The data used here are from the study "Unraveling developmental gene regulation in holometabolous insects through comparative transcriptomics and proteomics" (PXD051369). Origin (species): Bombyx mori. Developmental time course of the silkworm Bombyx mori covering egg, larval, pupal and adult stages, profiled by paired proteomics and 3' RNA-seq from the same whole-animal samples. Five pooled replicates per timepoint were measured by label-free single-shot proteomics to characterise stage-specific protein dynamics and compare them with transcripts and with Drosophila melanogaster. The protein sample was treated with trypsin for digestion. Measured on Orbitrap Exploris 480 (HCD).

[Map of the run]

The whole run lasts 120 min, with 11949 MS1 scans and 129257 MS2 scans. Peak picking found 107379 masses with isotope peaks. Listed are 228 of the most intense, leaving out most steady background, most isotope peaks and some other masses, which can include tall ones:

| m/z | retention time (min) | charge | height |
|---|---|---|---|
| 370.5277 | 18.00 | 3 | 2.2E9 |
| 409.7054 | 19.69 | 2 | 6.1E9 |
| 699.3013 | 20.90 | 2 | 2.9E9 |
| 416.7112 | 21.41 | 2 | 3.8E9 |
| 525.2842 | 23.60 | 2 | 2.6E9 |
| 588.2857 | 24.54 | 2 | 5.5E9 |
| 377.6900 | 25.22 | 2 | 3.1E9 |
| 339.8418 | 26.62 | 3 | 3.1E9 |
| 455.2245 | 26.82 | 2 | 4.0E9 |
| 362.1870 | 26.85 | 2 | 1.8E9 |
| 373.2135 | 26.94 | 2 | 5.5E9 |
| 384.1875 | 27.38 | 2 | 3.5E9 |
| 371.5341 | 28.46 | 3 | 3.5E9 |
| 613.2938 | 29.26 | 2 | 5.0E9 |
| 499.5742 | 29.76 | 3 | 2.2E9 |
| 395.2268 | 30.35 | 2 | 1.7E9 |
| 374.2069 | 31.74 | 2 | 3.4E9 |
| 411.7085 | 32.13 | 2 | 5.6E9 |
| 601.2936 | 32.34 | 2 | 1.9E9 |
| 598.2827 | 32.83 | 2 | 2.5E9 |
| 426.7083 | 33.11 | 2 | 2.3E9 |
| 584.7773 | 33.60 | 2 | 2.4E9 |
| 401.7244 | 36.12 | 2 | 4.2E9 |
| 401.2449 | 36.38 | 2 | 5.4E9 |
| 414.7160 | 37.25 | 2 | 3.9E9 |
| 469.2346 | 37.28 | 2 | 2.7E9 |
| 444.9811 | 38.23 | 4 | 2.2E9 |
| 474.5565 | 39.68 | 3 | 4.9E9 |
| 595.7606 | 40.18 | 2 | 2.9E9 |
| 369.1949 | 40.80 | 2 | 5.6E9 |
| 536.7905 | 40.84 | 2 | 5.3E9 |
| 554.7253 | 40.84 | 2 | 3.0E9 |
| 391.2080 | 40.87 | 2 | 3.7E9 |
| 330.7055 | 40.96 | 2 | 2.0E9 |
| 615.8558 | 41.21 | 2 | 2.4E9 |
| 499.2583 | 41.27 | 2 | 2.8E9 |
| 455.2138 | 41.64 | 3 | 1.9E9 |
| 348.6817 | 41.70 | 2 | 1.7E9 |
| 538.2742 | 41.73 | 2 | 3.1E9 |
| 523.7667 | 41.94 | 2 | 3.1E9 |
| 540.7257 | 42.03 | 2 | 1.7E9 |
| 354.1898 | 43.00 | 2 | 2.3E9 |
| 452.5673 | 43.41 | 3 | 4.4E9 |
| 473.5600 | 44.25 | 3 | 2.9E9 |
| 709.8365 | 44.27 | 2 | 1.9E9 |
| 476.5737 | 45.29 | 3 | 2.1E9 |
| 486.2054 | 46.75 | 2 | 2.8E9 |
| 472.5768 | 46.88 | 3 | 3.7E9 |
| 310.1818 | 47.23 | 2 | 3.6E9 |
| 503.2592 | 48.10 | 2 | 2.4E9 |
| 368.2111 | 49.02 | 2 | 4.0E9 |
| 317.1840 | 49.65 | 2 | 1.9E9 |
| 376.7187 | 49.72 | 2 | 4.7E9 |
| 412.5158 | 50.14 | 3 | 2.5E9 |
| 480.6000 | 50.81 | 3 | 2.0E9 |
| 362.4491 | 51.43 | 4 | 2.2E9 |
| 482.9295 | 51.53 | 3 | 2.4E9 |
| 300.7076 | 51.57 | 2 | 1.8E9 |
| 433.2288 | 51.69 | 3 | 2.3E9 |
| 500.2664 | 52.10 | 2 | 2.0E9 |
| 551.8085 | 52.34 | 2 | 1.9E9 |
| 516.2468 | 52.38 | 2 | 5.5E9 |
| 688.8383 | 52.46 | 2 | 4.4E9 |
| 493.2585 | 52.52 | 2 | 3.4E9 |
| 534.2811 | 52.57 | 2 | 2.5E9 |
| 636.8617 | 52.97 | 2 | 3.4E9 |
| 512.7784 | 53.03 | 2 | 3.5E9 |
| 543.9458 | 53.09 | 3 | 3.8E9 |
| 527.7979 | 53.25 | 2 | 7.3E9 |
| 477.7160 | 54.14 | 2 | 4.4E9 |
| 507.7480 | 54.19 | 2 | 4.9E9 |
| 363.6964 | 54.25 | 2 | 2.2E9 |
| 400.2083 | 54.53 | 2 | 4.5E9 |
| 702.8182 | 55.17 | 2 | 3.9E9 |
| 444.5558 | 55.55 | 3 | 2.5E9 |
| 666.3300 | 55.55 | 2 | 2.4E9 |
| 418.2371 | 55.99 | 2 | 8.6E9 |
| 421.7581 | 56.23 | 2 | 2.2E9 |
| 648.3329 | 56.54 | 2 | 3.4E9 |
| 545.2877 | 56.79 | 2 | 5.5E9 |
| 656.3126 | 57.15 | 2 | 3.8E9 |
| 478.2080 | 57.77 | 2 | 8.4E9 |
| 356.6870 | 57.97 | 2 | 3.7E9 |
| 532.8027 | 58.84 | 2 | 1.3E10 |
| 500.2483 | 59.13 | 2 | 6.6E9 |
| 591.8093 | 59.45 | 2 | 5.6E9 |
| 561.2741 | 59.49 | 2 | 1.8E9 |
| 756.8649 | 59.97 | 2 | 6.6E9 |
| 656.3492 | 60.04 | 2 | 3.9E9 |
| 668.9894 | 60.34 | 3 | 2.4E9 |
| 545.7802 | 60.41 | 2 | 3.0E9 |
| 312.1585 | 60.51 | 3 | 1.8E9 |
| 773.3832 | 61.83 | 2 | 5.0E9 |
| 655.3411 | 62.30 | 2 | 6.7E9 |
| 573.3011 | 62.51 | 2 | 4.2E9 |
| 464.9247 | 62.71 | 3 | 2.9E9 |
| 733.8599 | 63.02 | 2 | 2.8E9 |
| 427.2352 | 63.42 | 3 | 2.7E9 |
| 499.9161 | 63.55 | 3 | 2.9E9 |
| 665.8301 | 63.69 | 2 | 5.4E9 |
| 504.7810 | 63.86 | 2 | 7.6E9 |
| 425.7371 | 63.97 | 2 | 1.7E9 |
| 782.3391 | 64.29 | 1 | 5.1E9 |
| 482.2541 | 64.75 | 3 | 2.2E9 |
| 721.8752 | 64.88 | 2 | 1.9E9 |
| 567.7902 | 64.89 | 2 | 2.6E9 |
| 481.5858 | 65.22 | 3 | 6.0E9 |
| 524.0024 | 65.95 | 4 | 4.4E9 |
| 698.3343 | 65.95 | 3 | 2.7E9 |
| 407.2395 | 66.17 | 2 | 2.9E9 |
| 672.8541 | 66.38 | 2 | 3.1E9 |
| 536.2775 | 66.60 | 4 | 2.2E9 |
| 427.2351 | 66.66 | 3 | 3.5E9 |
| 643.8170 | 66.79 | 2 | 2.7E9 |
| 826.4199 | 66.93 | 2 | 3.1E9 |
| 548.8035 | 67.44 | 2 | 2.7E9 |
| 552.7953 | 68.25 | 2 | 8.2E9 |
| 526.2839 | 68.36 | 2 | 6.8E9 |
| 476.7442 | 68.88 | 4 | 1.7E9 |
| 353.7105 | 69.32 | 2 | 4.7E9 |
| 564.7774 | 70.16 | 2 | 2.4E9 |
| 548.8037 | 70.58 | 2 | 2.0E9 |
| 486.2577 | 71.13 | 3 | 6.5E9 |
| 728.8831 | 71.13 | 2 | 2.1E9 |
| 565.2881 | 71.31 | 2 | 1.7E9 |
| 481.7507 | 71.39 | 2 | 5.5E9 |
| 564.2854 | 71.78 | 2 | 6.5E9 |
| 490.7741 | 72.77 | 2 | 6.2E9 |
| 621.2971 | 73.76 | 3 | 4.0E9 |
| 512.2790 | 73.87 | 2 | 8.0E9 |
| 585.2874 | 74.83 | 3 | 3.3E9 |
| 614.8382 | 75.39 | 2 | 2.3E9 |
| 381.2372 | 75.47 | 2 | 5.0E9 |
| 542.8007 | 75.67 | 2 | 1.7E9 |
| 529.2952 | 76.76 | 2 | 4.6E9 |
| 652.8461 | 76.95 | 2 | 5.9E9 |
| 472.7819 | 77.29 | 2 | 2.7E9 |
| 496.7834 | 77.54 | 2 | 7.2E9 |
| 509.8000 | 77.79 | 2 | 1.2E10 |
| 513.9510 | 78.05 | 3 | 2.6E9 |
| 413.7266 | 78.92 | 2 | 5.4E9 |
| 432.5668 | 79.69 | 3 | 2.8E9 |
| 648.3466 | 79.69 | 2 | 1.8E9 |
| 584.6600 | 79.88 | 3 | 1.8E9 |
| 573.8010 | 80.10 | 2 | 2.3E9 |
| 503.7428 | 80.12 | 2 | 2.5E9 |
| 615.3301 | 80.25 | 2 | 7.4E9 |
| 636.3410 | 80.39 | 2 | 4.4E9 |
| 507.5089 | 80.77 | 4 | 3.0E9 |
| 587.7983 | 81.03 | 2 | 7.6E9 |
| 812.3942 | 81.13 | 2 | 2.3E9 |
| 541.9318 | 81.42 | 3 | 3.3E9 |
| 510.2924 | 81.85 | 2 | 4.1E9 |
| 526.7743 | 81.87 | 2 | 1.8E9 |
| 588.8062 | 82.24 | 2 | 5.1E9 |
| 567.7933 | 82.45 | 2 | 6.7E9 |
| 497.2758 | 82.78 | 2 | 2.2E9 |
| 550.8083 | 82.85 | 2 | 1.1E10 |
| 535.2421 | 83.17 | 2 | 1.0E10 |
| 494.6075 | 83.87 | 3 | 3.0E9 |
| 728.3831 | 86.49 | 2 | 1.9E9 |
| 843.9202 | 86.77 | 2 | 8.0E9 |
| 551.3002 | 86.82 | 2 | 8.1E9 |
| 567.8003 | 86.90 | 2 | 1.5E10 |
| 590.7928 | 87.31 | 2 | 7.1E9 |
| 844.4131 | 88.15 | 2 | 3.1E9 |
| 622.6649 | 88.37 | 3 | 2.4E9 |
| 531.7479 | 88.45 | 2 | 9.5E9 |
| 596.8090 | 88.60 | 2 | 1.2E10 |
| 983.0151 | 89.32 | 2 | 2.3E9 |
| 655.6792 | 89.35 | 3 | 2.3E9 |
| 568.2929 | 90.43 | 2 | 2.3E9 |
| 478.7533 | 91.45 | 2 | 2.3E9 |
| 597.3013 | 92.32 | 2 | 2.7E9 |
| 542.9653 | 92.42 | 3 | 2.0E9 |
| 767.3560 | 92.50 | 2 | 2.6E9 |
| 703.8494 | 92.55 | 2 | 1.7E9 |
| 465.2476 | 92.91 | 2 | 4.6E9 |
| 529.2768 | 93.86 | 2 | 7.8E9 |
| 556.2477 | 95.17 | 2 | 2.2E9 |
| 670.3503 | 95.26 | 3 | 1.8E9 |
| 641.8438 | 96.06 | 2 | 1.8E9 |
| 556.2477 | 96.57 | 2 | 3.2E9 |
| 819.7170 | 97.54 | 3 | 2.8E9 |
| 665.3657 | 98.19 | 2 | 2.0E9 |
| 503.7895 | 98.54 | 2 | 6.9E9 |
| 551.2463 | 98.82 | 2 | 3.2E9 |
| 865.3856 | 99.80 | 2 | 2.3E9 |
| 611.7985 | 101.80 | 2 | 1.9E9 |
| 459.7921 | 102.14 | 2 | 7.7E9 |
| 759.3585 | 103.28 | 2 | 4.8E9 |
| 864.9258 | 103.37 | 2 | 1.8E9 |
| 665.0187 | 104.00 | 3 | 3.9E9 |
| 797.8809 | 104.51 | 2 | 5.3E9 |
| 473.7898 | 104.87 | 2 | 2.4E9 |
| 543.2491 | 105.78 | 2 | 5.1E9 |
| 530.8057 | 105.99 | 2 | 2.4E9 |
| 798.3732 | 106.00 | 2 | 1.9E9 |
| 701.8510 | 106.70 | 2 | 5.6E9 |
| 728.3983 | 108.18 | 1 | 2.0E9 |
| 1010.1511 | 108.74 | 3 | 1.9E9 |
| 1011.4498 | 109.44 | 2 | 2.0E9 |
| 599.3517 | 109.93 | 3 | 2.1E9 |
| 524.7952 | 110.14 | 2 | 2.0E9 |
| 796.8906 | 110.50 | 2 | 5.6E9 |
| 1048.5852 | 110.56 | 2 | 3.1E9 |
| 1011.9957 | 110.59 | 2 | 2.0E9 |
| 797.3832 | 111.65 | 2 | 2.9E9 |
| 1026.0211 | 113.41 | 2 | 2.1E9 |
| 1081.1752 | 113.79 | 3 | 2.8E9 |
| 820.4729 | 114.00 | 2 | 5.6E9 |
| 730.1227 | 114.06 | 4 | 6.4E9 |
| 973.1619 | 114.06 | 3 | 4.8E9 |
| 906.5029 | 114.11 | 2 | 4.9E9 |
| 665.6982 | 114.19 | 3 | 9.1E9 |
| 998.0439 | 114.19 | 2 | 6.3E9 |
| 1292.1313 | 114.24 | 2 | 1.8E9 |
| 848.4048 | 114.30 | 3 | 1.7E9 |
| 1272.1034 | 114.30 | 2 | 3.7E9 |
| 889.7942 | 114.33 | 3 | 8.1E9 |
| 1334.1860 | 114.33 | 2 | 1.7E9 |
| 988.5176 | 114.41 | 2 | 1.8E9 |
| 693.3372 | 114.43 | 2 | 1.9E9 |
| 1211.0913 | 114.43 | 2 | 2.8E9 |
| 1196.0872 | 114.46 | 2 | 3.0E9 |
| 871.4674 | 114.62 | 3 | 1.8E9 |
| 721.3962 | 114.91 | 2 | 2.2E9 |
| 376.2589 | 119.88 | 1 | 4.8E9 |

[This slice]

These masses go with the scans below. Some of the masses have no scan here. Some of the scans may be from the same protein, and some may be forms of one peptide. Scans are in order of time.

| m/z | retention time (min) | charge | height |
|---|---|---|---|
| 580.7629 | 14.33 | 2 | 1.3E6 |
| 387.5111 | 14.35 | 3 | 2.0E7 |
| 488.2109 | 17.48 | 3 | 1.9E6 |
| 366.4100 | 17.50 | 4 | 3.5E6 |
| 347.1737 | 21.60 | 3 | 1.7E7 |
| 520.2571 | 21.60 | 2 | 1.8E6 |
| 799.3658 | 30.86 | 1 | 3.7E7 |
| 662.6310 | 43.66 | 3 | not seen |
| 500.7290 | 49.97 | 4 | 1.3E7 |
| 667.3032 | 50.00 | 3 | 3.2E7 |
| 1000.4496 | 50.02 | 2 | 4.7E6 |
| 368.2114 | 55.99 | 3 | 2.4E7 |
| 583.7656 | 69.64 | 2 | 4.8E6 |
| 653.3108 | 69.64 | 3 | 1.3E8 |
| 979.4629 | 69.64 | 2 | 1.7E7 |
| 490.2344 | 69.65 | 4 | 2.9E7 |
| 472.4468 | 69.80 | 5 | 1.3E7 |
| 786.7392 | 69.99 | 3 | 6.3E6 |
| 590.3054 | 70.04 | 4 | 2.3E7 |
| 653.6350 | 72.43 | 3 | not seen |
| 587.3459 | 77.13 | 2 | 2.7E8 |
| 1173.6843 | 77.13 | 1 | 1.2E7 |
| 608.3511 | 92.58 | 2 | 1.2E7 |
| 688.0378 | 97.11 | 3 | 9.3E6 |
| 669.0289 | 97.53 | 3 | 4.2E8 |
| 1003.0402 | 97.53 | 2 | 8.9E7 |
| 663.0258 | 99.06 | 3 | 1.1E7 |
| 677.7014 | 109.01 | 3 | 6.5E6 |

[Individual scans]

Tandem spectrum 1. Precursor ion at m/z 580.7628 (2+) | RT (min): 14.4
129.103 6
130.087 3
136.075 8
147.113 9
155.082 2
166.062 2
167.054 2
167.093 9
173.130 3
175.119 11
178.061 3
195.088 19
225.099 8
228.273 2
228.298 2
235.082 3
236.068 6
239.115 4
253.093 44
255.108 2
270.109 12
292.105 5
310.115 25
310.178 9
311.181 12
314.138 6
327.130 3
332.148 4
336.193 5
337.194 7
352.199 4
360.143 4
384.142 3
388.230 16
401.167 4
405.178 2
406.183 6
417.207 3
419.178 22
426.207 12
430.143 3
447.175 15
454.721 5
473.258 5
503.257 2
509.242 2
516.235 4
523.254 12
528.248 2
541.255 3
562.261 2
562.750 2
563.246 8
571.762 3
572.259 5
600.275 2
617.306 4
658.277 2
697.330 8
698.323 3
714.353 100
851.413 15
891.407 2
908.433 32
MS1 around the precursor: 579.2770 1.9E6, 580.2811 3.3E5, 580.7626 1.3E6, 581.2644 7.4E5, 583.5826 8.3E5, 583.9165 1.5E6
Match: DHGHPNDVNR [99%]
Protein: Superoxide dismutase [Cu-Zn] (time, Q08J22)
Annotated peaks:
* 167.093 = int. HG-CO
* 175.119 = y1
* 195.088 = int. HG
* 225.099 = a2
* 235.082 = b2-H2O
* 253.093 = b2
* 292.105 = b3-H2O
* 310.115 = b3
* 327.130 = int. PND
* 332.148 = int. HGH
* 388.230 = y3
* 406.183 = int. GHPN
* 417.207 = y7-H2O++
* 419.178 = a4
* 426.207 = y7++
* 447.175 = b4
* 454.721 = y8++
* 503.257 = y4
* 523.254 = y9++
* 571.762 = p-H2O++
* 600.275 = y5-NH3
* 617.306 = y5
* 697.330 = y6-NH3
* 714.353 = y6
* 851.413 = y7
* 891.407 = y8-NH3
* 908.433 = y8

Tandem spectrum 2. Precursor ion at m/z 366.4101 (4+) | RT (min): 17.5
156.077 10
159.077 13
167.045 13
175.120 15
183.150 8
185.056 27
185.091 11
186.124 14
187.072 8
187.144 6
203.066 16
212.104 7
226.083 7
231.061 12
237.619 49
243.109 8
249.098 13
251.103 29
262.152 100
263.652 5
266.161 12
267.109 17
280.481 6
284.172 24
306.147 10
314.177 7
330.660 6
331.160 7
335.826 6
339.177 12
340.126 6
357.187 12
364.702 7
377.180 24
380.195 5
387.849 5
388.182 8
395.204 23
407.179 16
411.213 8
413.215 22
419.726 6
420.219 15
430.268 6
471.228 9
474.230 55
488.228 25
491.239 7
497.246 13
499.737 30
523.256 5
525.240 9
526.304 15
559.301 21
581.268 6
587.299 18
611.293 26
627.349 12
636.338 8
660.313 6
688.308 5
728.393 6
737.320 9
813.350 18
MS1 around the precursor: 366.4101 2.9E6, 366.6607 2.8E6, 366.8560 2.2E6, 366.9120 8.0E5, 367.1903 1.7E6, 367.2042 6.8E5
Match: ADDYGKSDHPDSR [99%]
Protein: Superoxide dismutase [Cu-Zn] (time, Q08J22)
Annotated peaks:
* 159.077 = a2
* 175.120 = y1
* 185.056 = int. SD-H2O
* 186.124 = int. GK
* 187.072 = b2
* 203.066 = int. SD
* 231.061 = int. DD
* 237.619 = y4++
* 262.152 = y2
* 306.147 = y5++
* 331.160 = int. KSD
* 340.126 = int. SDH
* 377.180 = y3
* 387.849 = y10+++
* 388.182 = int. GKSD
* 407.179 = y7++
* 471.228 = y8++
* 474.230 = y4
* 499.737 = y9++
* 581.268 = y10++
* 611.293 = y5
* 737.320 = b7
* 813.350 = y7
Another precursor seems to contribute: NQQTTIEHK/3 at m/z 366.86, with b2 243.109, y2 284.172, y3 413.215, y4 526.304, y5 627.349, y6 728.393

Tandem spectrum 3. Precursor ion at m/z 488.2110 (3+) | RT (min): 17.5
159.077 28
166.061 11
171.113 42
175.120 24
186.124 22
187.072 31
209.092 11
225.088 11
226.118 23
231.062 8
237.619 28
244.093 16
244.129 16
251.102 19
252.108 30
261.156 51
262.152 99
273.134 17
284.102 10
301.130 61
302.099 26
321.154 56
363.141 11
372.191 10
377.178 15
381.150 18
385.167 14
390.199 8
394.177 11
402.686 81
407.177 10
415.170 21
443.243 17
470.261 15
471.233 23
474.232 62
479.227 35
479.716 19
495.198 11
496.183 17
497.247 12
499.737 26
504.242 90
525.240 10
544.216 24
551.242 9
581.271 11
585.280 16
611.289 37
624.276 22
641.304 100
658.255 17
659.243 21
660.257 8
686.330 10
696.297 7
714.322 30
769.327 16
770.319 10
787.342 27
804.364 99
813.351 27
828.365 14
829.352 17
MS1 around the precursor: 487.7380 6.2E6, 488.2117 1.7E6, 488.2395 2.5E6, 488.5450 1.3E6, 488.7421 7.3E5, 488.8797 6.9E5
The same neutral mass as scan 2, at another charge and at about the same time. The peaks in common include that scan's y4, y4++, y5, y7, y7++, y8++, y9++ and y10++.
Match: ADDYGKSDHPDSR [99%]
Protein: Superoxide dismutase [Cu-Zn] (time, Q08J22)
Annotated peaks:
* 159.077 = a2
* 175.120 = y1
* 187.072 = b2
* 237.619 = y4++
* 262.152 = y2
* 302.099 = b3
* 377.178 = y3
* 407.177 = y7++
* 471.233 = y8++
* 474.232 = y4
* 495.198 = b9++
* 499.737 = y9++
* 581.271 = y10++
* 611.289 = y5
* 696.297 = y12++
* 813.351 = y7
Another precursor seems to contribute: GIYHNENK/2 at m/z 487.74, with b2 171.113, y2 261.156, y3 390.199, y4 504.242, b5 585.280, y5 641.304, b6 714.322, y6 804.364, b7 828.365

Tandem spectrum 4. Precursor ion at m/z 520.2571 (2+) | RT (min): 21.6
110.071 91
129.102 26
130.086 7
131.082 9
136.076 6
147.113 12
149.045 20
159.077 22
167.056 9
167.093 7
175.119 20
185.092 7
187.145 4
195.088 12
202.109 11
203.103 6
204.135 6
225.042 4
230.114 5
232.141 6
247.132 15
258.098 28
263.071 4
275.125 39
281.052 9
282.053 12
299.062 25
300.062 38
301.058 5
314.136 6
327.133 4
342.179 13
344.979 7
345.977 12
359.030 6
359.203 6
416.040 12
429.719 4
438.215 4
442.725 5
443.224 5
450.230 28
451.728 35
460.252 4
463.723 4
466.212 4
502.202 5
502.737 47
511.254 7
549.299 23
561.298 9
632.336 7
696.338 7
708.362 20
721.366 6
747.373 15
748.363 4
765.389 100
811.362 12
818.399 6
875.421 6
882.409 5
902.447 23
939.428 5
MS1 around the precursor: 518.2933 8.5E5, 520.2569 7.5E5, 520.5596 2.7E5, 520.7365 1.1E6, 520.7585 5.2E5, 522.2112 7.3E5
Match: HHGFTTPSR [99%]
Protein: Superoxide dismutase [Cu-Zn] (time, Q08J22)
Annotated peaks:
* 110.071 = immonium H
* 167.093 = int. HG-CO
* 175.119 = y1
* 185.092 = int. PS
* 195.088 = int. HG
* 203.103 = int. TT
* 247.132 = a2
* 275.125 = b2
* 314.136 = b3-H2O
* 342.179 = y3-NH3
* 359.203 = y3
* 442.725 = y8-H2O++
* 443.224 = y4-NH3
* 451.728 = y8++
* 460.252 = y4
* 511.254 = p-H2O++
* 561.298 = y5
* 708.362 = y6
* 747.373 = y7-H2O
* 748.363 = y7-NH3
* 765.389 = y7
* 902.447 = y8

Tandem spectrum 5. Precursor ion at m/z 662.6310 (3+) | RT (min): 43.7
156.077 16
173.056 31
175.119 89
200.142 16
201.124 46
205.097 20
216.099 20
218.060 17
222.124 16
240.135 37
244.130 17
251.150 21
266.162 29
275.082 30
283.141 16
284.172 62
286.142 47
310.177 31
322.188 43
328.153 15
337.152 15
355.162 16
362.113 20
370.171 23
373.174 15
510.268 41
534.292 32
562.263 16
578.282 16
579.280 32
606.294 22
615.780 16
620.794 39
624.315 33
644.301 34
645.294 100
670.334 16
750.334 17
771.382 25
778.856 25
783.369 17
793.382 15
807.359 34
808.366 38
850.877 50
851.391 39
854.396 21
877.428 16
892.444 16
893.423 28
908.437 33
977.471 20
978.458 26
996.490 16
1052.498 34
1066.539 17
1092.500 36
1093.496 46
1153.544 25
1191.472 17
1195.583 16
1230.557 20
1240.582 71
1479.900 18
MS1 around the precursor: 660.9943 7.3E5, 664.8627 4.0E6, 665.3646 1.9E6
Match: GDLSGGC(cam)VSTGSHFNPEHK [99%]
Protein: a variant or close relative of Superoxide dismutase [Cu-Zn] (time, Q08J22)
Annotated peaks:
* 173.056 = b2
* 266.162 = y2-H2O
* 275.082 = int. GGC(cam)
* 284.172 = y2
* 286.142 = b3
* 355.162 = b4-H2O
* 362.113 = int. SGGC(cam)
* 373.174 = b4
* 510.268 = y4
* 606.294 = y5-H2O
* 620.794 = y11++
* 624.315 = y5
* 670.334 = y12++
* 750.334 = y13++
* 771.382 = y6
* 778.856 = y14++
* 807.359 = y15++
* 850.877 = y16++
* 908.437 = y7
* 977.471 = y8-H2O
* 978.458 = y8-NH3
* 1052.498 = y9
* 1153.544 = y10
* 1240.582 = y11

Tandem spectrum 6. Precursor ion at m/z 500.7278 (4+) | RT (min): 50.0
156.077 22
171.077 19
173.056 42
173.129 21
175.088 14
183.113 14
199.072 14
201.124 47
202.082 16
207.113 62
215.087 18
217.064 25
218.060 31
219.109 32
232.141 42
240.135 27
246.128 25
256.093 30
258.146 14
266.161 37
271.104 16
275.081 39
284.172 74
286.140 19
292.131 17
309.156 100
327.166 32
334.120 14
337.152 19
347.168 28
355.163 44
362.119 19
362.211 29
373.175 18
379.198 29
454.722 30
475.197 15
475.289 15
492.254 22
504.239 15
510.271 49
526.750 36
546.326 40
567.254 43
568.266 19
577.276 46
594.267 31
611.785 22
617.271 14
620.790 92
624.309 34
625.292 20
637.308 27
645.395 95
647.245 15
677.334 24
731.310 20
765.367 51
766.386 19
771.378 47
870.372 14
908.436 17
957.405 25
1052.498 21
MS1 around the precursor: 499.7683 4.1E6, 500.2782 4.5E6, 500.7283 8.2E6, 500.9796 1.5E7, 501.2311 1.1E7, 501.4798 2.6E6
Match: GDLSGGC(cam)LSTGSHFNPEHK [99%]
Protein: Superoxide dismutase [Cu-Zn] (time, Q08J22)
Annotated peaks:
* 173.056 = b2
* 202.082 = int. SGG
* 207.113 = y3++
* 258.146 = a3
* 266.161 = y2-H2O
* 275.081 = int. GGC(cam)
* 284.172 = y2
* 286.140 = b3
* 355.163 = b4-H2O
* 373.175 = b4
* 454.722 = y7++
* 492.254 = y4-H2O
* 510.271 = y4
* 526.750 = y9++
* 568.266 = y10-H2O++
* 577.276 = y10++
* 611.785 = y11-H2O++
* 620.790 = y11++
* 624.309 = y5
* 647.245 = b7
* 677.334 = y12++
* 771.378 = y6
* 908.436 = y7
* 1052.498 = y9

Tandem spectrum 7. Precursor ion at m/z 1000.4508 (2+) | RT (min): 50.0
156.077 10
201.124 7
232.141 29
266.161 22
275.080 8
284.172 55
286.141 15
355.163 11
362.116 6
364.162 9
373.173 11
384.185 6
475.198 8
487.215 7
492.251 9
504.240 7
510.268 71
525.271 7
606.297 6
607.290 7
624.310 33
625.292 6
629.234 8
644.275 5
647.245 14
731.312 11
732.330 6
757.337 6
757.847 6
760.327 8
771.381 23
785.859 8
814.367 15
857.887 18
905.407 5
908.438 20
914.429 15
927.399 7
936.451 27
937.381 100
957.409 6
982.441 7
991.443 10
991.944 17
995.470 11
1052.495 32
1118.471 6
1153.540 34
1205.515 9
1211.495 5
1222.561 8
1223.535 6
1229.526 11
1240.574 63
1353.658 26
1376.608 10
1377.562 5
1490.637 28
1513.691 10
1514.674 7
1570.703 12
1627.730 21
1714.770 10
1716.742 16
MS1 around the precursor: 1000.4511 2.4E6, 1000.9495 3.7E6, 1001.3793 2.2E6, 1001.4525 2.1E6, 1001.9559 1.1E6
The same neutral mass as scan 6, in a different charge state and at about the same time. Shared peaks include scan 6's b4, b7, y2, y4, y5, y6, y7 and y9.
Match: GDLSGGC(cam)LSTGSHFNPEHK [99%]
Protein: Superoxide dismutase [Cu-Zn] (time, Q08J22)
Annotated peaks:
* 201.124 = int. LS
* 266.161 = y2-H2O
* 275.080 = int. GGC(cam)
* 284.172 = y2
* 286.141 = b3
* 355.163 = b4-H2O
* 362.116 = int. SGGC(cam)
* 364.162 = int. PEH
* 373.173 = b4
* 487.215 = b6
* 510.268 = y4
* 606.297 = y5-H2O
* 607.290 = y5-NH3
* 624.310 = y5
* 629.234 = b7-H2O
* 647.245 = b7
* 760.327 = b8
* 771.381 = y6
* 785.859 = y14++
* 814.367 = y15++
* 857.887 = y16++
* 908.438 = y7
* 914.429 = y17++
* 927.399 = b18++
* 991.443 = p-H2O++
* 991.944 = p-NH3++
* 995.470 = y8
* 1052.495 = y9
* 1153.540 = y10
* 1222.561 = y11-H2O
* 1223.535 = y11-NH3
* 1229.526 = b13
* 1240.574 = y11
* 1353.658 = y12
* 1490.637 = b15
* 1513.691 = y13
* 1570.703 = y14
* 1627.730 = y15
* 1714.770 = y16
* 1716.742 = b17

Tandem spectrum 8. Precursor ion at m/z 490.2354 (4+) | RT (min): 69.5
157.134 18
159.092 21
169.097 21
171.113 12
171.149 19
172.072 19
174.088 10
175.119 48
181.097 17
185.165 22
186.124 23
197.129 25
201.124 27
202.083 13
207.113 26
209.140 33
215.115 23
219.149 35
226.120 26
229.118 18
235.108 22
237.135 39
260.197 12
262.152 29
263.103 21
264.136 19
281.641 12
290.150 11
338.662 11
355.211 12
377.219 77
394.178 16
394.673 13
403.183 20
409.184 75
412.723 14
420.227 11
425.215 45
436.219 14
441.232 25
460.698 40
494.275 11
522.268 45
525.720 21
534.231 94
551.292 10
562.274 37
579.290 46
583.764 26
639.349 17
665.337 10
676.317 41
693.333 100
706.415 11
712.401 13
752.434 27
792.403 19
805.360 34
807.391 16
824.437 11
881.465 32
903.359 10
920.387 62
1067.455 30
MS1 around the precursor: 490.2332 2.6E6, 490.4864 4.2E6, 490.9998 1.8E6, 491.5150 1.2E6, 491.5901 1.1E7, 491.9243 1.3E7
Match: HVGDLGNVVFDENHYSR [99%]
Protein: Superoxide dismutase [Cu-Zn] (time, Q08J22)
Annotated peaks:
* 171.113 = int. LG
* 172.072 = int. GN
* 175.119 = y1
* 201.124 = int. DL-CO
* 209.140 = a2
* 229.118 = int. DL
* 235.108 = int. FD-CO
* 237.135 = b2
* 262.152 = y2
* 263.103 = int. FD
* 281.641 = y4++
* 290.150 = b6++
* 338.662 = y5++
* 394.178 = y6-H2O++
* 394.673 = y6-NH3++
* 403.183 = y6++
* 409.184 = b4
* 425.215 = y3
* 460.698 = y7++
* 494.275 = a5
* 522.268 = b5
* 525.720 = y8-NH3++
* 534.231 = y8++
* 551.292 = a6
* 562.274 = y4
* 579.290 = b6
* 583.764 = y9++
* 665.337 = a7
* 676.317 = y5
* 693.333 = b7
* 792.403 = b8
* 805.360 = y6
* 903.359 = y7-NH3
* 920.387 = y7
* 1067.455 = y8

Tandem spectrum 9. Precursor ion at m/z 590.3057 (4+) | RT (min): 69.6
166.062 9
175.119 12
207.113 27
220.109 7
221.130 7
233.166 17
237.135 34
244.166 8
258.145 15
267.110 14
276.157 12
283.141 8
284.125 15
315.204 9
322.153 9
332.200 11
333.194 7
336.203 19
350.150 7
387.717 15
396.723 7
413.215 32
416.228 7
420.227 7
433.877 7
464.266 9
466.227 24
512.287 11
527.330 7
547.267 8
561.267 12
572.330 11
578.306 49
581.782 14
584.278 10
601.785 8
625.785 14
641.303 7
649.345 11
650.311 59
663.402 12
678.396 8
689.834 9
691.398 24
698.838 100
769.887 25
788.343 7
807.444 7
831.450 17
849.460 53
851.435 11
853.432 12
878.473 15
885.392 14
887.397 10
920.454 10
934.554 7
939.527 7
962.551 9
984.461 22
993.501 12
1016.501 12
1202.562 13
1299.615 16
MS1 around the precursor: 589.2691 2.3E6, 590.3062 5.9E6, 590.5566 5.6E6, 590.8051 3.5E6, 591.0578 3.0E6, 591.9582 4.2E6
Match: VHVQGGITGLPPGEYGFHVHEK [99%]
Protein: Superoxide dismutase [Cu-Zn] (time, Q08J22)
Annotated peaks:
* 207.113 = y3++
* 237.135 = b2
* 258.145 = y2-H2O
* 267.110 = int. HE
* 276.157 = y2
* 284.125 = int. PGE
* 336.203 = b3
* 387.717 = b8-H2O++
* 396.723 = b8++
* 413.215 = y3
* 416.228 = b9-H2O++
* 433.877 = y11+++
* 464.266 = b4
* 466.227 = y12+++
* 512.287 = y4
* 578.306 = b6
* 601.785 = y10++
* 641.303 = y11-H2O++
* 649.345 = y5
* 650.311 = y11++
* 689.834 = y12-H2O++
* 691.398 = b7
* 698.838 = y12++
* 831.450 = b9-H2O
* 849.460 = b9
* 853.432 = y7
* 934.554 = a10
* 962.551 = b10
* 1016.501 = y8
* 1202.562 = y10
* 1299.615 = y11

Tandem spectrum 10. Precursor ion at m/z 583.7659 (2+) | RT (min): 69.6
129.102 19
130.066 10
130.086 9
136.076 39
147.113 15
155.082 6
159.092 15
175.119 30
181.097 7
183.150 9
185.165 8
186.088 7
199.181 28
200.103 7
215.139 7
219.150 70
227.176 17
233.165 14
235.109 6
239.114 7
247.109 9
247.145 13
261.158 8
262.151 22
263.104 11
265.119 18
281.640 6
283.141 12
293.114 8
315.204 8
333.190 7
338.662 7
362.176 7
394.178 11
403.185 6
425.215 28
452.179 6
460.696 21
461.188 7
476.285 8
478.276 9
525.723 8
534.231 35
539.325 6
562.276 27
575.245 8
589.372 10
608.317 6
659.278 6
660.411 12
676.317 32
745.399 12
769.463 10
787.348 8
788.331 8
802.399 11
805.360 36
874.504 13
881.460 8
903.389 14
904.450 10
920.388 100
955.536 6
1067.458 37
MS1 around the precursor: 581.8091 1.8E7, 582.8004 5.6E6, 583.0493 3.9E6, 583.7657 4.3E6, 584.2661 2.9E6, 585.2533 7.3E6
Against scan 8, the neutral mass is about 791.40 Da lighter. The two peak together, so the shorter may have broken off the longer in the ion source. Recurring here: that scan's y5, y5++, y6, y6++, y7, y7++, y8 and y8++.
Match: VFDENHYSR [99%]
Protein: Superoxide dismutase [Cu-Zn] (time, Q08J22)
Annotated peaks:
* 136.076 = immonium Y
* 175.119 = y1
* 219.150 = a2
* 235.109 = int. FD-CO
* 247.145 = b2
* 262.151 = y2
* 263.104 = int. FD
* 281.640 = y4++
* 338.662 = y5++
* 394.178 = y6-H2O++
* 403.185 = y6++
* 425.215 = y3
* 452.179 = y7-NH3++
* 460.696 = y7++
* 525.723 = y8-NH3++
* 534.231 = y8++
* 562.276 = y4
* 676.317 = y5
* 787.348 = y6-H2O
* 788.331 = y6-NH3
* 805.360 = y6
* 920.388 = y7
* 1067.458 = y8

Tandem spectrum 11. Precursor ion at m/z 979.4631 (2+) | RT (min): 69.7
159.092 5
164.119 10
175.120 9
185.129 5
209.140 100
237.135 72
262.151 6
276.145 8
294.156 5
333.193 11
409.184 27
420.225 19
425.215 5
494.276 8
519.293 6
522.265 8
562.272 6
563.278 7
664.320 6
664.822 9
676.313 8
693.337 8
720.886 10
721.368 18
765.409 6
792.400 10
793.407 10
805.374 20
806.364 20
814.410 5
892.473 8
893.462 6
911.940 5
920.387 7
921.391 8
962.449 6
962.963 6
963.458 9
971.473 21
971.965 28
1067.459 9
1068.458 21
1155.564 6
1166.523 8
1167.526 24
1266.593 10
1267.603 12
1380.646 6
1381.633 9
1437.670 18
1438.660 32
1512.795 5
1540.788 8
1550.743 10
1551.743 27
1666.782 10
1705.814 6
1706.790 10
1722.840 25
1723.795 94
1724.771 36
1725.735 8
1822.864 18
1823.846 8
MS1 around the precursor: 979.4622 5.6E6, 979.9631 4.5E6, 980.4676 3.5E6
Same neutral mass as scan 8, in a different charge state and at about the same time. The peaks in common include scan 8's b8, y1, y2, y3, y4, y5, y7 and y8.
Match: HVGDLGNVVFDENHYSR [99%]
Protein: Superoxide dismutase [Cu-Zn] (time, Q08J22)
Annotated peaks:
* 175.120 = y1
* 209.140 = a2
* 237.135 = b2
* 262.151 = y2
* 276.145 = b3-H2O
* 294.156 = b3
* 409.184 = b4
* 425.215 = y3
* 494.276 = a5
* 522.265 = b5
* 562.272 = y4
* 676.313 = y5
* 693.337 = b7
* 792.400 = b8
* 793.407 = b8 isotope
* 920.387 = y7
* 1067.459 = y8
* 1166.523 = y9

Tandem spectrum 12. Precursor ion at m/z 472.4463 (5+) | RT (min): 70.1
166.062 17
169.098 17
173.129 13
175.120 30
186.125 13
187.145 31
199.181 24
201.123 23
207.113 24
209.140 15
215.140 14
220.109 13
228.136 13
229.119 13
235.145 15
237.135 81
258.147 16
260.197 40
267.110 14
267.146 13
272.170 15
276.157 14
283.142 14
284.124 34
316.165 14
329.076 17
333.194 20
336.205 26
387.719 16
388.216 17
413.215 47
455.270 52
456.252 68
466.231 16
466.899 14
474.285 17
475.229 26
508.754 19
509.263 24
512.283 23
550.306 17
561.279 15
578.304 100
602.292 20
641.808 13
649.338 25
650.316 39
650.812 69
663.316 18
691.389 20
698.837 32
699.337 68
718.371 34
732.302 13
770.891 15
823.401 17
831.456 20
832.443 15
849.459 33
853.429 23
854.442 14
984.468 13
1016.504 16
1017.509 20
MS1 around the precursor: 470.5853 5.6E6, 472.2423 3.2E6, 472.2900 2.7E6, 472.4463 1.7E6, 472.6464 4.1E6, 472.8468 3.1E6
The same neutral mass as scan 9, in a different charge state and at about the same time. The peaks in common include that scan's y3++, y4, y5, y7, y8, y11++, y12++ and y12+++.
Match: VHVQGGITGLPPGEYGFHVHEK [99%]
Protein: Superoxide dismutase [Cu-Zn] (time, Q08J22)
Annotated peaks:
* 187.145 = int. IT-CO
* 207.113 = y3++
* 209.140 = a2
* 215.140 = int. IT
* 228.136 = int. VQ
* 237.135 = b2
* 258.147 = y2-H2O
* 267.110 = int. HE
* 276.157 = y2
* 284.124 = int. PGE
* 316.165 = y5-H2O++
* 336.205 = b3
* 387.719 = b8-H2O++
* 388.216 = b8-NH3++
* 413.215 = y3
* 466.231 = y12+++
* 508.754 = y8++
* 512.283 = y4
* 561.279 = b6-NH3
* 578.304 = b6
* 641.808 = y11-NH3++
* 649.338 = y5
* 650.316 = y11++
* 691.389 = b7
* 698.837 = y12++
* 831.456 = b9-H2O
* 832.443 = b9-NH3
* 849.459 = b9
* 853.429 = y7
* 1016.504 = y8
* 1017.509 = y8 isotope

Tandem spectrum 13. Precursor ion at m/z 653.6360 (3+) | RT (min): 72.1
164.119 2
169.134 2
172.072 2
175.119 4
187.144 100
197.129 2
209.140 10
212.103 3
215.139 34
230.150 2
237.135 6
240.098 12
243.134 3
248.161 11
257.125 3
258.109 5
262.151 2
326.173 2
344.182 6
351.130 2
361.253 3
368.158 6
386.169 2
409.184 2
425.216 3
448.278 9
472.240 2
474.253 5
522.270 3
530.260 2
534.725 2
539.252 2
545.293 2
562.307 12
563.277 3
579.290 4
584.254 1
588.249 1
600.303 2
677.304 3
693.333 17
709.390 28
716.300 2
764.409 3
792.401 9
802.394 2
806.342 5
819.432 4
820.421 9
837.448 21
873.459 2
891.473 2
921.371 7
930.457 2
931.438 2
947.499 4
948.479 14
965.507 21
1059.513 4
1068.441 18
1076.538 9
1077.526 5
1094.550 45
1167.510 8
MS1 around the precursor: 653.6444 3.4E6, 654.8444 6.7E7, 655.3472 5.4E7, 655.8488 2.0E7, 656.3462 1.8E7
Compared with scan 8, this peptide measures about 0.97 Da heavier. Shared peaks include that scan's b4, b5, b6, b7, b8, y1, y2 and y3. Moved by the same mass, divided by the ion's charge: that scan's y5 to 677.304, y6 to 806.342, y7 to 921.371, y8 to 1068.441, y8++ to 534.725.
Match: HVGDLGNVVFDEN(deam)HYSR [95%]
Protein: Superoxide dismutase [Cu-Zn] (time, Q08J22)
Annotated peaks:
* 175.119 = y1
* 209.140 = a2
* 237.135 = b2
* 262.151 = y2
* 409.184 = b4
* 425.216 = y3
* 522.270 = b5
* 534.725 = y8++
* 579.290 = b6
* 584.254 = y9++
* 677.304 = y5
* 693.333 = b7
* 764.409 = a8
* 792.401 = b8
* 806.342 = y6
* 873.459 = b9-H2O
* 891.473 = b9
* 921.371 = y7
* 1068.441 = y8
* 1167.510 = y9

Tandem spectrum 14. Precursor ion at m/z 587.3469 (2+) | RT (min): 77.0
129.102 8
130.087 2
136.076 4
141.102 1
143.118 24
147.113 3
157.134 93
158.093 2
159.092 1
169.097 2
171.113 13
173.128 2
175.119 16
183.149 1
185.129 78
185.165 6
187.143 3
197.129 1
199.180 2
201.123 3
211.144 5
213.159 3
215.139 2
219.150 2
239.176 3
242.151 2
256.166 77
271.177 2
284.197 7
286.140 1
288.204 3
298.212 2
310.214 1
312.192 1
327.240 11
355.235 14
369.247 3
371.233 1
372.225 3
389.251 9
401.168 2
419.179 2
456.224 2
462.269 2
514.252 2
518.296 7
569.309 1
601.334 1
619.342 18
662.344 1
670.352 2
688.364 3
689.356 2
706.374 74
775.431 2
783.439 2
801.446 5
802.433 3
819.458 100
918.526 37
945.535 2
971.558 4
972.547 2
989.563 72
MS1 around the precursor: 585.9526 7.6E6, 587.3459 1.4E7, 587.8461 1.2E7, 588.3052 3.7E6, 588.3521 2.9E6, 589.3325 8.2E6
Match: AIAVLSTETIR [99%]
Protein: Superoxide dismutase [Cu-Zn] (time, Q08J22)
Annotated peaks:
* 143.118 = int. AV-CO
* 157.134 = a2
* 158.093 = y1-NH3
* 171.113 = int. AV
* 173.128 = int. LS-CO
* 175.119 = y1
* 185.129 = b2
* 185.165 = int. VL-CO
* 187.143 = int. TI-CO
* 197.129 = int. TI-H2O
* 201.123 = int. LS
* 213.159 = int. VL
* 215.139 = int. TI
* 256.166 = b3
* 271.177 = y2-NH3
* 284.197 = int. IAV
* 288.204 = y2
* 327.240 = a4
* 355.235 = b4
* 372.225 = y3-NH3
* 389.251 = y3
* 419.179 = int. STET
* 518.296 = y4
* 601.334 = y5-H2O
* 619.342 = y5
* 688.364 = y6-H2O
* 706.374 = y6
* 801.446 = y7-H2O
* 802.433 = y7-NH3
* 819.458 = y7
* 918.526 = y8
* 971.558 = y9-H2O
* 989.563 = y9

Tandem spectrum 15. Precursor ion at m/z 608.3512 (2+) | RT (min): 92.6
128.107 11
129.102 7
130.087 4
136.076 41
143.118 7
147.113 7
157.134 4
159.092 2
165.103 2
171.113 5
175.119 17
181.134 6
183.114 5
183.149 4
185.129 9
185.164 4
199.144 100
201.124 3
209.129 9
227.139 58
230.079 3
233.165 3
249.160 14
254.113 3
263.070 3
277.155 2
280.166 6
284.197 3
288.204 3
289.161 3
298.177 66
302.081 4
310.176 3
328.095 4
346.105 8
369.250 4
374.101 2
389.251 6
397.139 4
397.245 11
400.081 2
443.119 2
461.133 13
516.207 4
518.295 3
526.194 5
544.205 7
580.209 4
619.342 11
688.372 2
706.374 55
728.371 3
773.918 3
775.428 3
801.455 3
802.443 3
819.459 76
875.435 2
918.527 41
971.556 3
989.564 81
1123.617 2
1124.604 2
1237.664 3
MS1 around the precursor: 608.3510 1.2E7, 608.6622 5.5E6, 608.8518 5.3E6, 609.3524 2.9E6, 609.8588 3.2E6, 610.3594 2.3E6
Relative to scan 14, the neutral mass is about 42.01 Da heavier. Recurring here: scan 14's y2, y3, y4, y5, y6, y7, y8 and y9. Shifted by that mass: scan 14's b2 to 227.139, b3 to 298.177, b4 to 397.245.
Match: (ac)-AIAVLSTETIR [60%] or none of these [40%]
Protein: Superoxide dismutase [Cu-Zn] (time, Q08J22), if the peptide is right
Annotated peaks:
* 143.118 = int. AV-CO
* 157.134 = int. IA-CO
* 171.113 = int. AV
* 175.119 = y1
* 183.114 = int. LS-H2O
* 185.129 = int. IA
* 199.144 = a2
* 201.124 = int. LS
* 209.129 = b2-H2O
* 227.139 = b2
* 280.166 = b3-H2O
* 284.197 = int. IAV
* 288.204 = y2
* 298.177 = b3
* 310.176 = y5++
* 369.250 = a4
* 389.251 = y3
* 397.245 = b4
* 518.295 = y4
* 619.342 = y5
* 706.374 = y6
* 801.455 = y7-H2O
* 819.459 = y7
* 918.527 = y8
* 971.556 = y9-H2O
* 989.564 = y9

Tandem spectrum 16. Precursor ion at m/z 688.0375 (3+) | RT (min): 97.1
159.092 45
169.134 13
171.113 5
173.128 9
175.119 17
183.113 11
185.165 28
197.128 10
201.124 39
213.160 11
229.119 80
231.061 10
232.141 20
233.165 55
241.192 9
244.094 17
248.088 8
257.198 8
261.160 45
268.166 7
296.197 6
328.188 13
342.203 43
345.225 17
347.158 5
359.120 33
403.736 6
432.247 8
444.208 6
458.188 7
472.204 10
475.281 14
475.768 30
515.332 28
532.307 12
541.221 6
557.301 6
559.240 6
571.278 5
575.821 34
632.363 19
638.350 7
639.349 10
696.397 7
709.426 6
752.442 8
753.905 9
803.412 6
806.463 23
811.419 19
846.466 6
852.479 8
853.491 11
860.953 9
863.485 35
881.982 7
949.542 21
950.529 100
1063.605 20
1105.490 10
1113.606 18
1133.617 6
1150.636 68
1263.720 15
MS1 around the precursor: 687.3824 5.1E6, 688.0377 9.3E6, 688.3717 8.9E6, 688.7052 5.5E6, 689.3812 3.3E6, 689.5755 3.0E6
Match: IDLVDDQISLSGPH(cam)GIIGR [75%] or none of these [25%]
Protein: Superoxide dismutase [Cu-Zn] (time, Q08J22), if the peptide is right
Annotated peaks:
* 171.113 = int. GI
* 175.119 = y1
* 185.165 = int. LV-CO
* 201.124 = a2
* 213.160 = int. LV
* 229.119 = b2
* 231.061 = int. DD
* 232.141 = y2
* 244.094 = int. DQ
* 328.188 = int. DLV
* 342.203 = b3
* 345.225 = y3
* 359.120 = int. DDQ
* 403.736 = y7++
* 432.247 = y8++
* 444.208 = int. DQIS
* 458.188 = int. VDDQ
* 472.204 = int. DDQI
* 475.768 = y9++
* 515.332 = y5
* 532.307 = y10++
* 575.821 = y11++
* 632.363 = y12++
* 696.397 = y13++
* 753.905 = y14++
* 806.463 = y7
* 811.419 = y15++
* 846.466 = y8-NH3
* 860.953 = y16++
* 863.485 = y8
* 1063.605 = y10
* 1133.617 = y11-NH3
* 1150.636 = y11
* 1263.720 = y12

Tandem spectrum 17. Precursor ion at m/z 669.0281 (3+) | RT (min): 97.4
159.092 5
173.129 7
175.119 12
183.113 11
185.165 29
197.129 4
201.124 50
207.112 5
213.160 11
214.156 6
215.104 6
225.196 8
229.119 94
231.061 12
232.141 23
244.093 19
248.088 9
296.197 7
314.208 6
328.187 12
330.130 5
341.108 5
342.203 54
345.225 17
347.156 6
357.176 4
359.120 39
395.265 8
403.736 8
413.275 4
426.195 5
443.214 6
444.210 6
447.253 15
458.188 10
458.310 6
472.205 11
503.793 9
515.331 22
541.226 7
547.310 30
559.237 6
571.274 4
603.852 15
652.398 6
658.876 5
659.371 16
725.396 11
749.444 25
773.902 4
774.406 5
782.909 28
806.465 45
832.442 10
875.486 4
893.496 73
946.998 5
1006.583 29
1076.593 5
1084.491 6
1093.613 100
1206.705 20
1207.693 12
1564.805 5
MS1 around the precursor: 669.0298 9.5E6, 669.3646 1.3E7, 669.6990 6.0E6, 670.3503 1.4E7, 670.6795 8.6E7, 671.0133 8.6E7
Match: IDLVDDQISLSGPHGIIGR [99%]
Protein: Superoxide dismutase [Cu-Zn] (time, Q08J22)
Annotated peaks:
* 175.119 = y1
* 185.165 = int. LV-CO
* 201.124 = a2
* 213.160 = int. LV
* 215.104 = int. VD
* 229.119 = b2
* 231.061 = int. DD
* 232.141 = y2
* 244.093 = int. DQ
* 314.208 = a3
* 328.187 = int. DLV
* 330.130 = int. VDD
* 342.203 = b3
* 345.225 = y3
* 357.176 = int. DQI
* 359.120 = int. DDQ
* 403.736 = y8++
* 443.214 = int. DLVD
* 444.210 = int. DQIS
* 447.253 = y9++
* 458.188 = int. VDDQ
* 458.310 = y4
* 472.205 = int. DDQI
* 503.793 = y10++
* 515.331 = y5
* 547.310 = y11++
* 603.852 = y12++
* 658.876 = y13-H2O++
* 659.371 = y13-NH3++
* 725.396 = y14++
* 749.444 = y7
* 773.902 = y15-H2O++
* 774.406 = y15-H2O++ isotope
* 782.909 = y15++
* 806.465 = y8
* 832.442 = y16++
* 875.486 = y9-H2O
* 893.496 = y9
* 1006.583 = y10
* 1076.593 = y11-NH3
* 1093.613 = y11
* 1206.705 = y12
* 1564.805 = y15

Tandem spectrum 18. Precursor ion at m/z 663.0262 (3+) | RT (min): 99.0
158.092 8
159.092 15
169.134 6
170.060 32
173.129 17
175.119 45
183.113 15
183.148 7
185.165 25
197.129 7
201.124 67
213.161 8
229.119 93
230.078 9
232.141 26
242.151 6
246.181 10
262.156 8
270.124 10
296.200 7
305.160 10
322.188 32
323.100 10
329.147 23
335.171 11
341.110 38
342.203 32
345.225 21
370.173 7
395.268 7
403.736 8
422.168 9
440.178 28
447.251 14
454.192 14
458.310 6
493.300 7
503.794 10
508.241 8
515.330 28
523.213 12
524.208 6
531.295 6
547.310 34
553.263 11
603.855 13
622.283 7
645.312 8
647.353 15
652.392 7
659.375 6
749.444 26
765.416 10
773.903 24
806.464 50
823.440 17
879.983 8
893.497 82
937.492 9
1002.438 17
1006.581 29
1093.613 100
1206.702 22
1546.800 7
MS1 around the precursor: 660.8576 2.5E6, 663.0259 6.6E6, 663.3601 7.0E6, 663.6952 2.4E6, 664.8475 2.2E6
Match: IDLVD(-h2o)DQISLSGPHGIIGR [45%] or IDLVDD(-h2o)QISLSGPHGIIGR [45%]
Protein: Superoxide dismutase [Cu-Zn] (time, Q08J22)
Annotated peaks (top candidate):
* 158.092 = y1-NH3
* 175.119 = y1
* 185.165 = int. LV-CO
* 201.124 = a2
* 213.161 = int. LV
* 229.119 = b2
* 232.141 = y2
* 242.151 = int. QI
* 341.110 = int. D(-h2o)DQ
* 342.203 = b3
* 345.225 = y3
* 403.736 = y8++
* 440.178 = int. VD(-h2o)DQ
* 447.251 = y9++
* 454.192 = int. D(-h2o)DQI
* 458.310 = y4
* 503.794 = y10++
* 515.330 = y5
* 547.310 = y11++
* 603.855 = y12++
* 652.392 = y6
* 659.375 = y13-NH3++
* 749.444 = y7
* 773.903 = y15++
* 806.464 = y8
* 823.440 = y16++
* 879.983 = y17++
* 893.497 = y9
* 937.492 = y18++
* 1006.581 = y10
* 1093.613 = y11
* 1206.702 = y12
* 1546.800 = y15

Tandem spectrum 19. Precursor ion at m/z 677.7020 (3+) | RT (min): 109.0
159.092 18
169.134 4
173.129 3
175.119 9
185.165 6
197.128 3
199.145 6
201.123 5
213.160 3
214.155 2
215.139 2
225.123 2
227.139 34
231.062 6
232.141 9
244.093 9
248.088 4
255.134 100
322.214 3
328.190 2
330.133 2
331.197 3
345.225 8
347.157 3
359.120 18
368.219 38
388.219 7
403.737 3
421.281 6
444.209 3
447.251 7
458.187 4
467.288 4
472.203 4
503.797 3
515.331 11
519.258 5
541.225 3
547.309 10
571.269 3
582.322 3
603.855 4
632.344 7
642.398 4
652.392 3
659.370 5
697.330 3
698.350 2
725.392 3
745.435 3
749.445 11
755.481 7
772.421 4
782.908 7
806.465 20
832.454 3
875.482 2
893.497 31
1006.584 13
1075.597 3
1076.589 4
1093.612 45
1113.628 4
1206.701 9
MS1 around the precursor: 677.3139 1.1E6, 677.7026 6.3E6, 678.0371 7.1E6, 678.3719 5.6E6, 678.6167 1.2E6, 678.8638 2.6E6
Relative to scan 17, this peptide measures about 26.02 Da heavier. Recurring here: that scan's y10++, y11, y11++, y12, y12++, y14++, y15++ and y16++. Shifted by that mass: scan 17's b2 to 255.134, b3 to 368.219.
Match: (+26)-IDLVDDQISLSGPHGIIGR [90%]
Protein: Superoxide dismutase [Cu-Zn] (time, Q08J22)
Annotated peaks:
* 173.129 = int. IS-CO
* 175.119 = y1
* 185.165 = int. LV-CO
* 201.123 = int. IS
* 213.160 = int. LV
* 227.139 = a2
* 231.062 = int. DD
* 232.141 = y2
* 244.093 = int. DQ
* 255.134 = b2
* 328.190 = int. DLV
* 330.133 = int. VDD
* 345.225 = y3
* 359.120 = int. DDQ
* 368.219 = b3
* 403.737 = y8++
* 444.209 = int. DQIS
* 447.251 = y9++
* 458.187 = int. VDDQ
* 467.288 = b4
* 472.203 = int. DDQI
* 503.797 = y10++
* 515.331 = y5
* 547.309 = y11++
* 582.322 = b5
* 603.855 = y12++
* 652.392 = y6
* 659.370 = y13-NH3++
* 725.392 = y14++
* 749.445 = y7
* 782.908 = y15++
* 806.465 = y8
* 832.454 = y16++
* 875.482 = y9-H2O
* 893.497 = y9
* 1006.584 = y10
* 1075.597 = y11-H2O
* 1076.589 = y11-NH3
* 1093.612 = y11
* 1206.701 = y12

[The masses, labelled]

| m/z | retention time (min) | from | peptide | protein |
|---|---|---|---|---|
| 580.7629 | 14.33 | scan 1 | DHGHPNDVNR | time |
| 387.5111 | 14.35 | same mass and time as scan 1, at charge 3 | DHGHPNDVNR | time |
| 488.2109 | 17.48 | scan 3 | ADDYGKSDHPDSR | time |
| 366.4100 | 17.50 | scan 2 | ADDYGKSDHPDSR | time |
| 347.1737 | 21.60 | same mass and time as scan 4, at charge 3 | HHGFTTPSR | time |
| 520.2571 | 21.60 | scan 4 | HHGFTTPSR | time |
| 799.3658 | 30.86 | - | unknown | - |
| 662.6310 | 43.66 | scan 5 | GDLSGGC(cam)VSTGSHFNPEHK | a variant or close relative of time |
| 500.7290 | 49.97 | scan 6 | GDLSGGC(cam)LSTGSHFNPEHK | time |
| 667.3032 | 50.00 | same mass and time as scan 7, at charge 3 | GDLSGGC(cam)LSTGSHFNPEHK | time |
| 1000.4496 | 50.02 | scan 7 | GDLSGGC(cam)LSTGSHFNPEHK | time |
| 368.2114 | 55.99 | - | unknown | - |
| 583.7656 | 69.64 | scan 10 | VFDENHYSR | time |
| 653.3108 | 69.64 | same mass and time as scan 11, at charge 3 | HVGDLGNVVFDENHYSR | time |
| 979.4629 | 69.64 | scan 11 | HVGDLGNVVFDENHYSR | time |
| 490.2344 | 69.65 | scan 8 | HVGDLGNVVFDENHYSR | time |
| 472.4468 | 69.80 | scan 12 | VHVQGGITGLPPGEYGFHVHEK | time |
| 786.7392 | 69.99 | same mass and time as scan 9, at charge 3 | VHVQGGITGLPPGEYGFHVHEK | time |
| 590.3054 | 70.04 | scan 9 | VHVQGGITGLPPGEYGFHVHEK | time |
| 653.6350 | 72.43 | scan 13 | HVGDLGNVVFDEN(deam)HYSR | time |
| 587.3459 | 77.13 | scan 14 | AIAVLSTETIR | time |
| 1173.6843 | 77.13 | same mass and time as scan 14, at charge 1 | AIAVLSTETIR | time |
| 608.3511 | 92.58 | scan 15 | (ac)-AIAVLSTETIR (uncertain) | time, if the peptide is right |
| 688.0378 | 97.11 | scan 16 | IDLVDDQISLSGPH(cam)GIIGR (uncertain) | time, if the peptide is right |
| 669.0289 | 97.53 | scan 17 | IDLVDDQISLSGPHGIIGR | time |
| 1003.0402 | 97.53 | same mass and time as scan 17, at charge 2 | IDLVDDQISLSGPHGIIGR | time |
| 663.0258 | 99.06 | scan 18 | IDLVD(-h2o)DQISLSGPHGIIGR (site uncertain) | time |
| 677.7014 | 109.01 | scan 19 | (+26)-IDLVDDQISLSGPHGIIGR | time |

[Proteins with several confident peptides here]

- Scans 1, 2, 3, 4, 5, 6, 7, 8, 9, 10, 11, 12, 13, 14, 17, 18 and 19: 10 peptides of Superoxide dismutase [Cu-Zn] (time, Q08J22) or of its close relatives. Scans 15 and 16 may belong here too.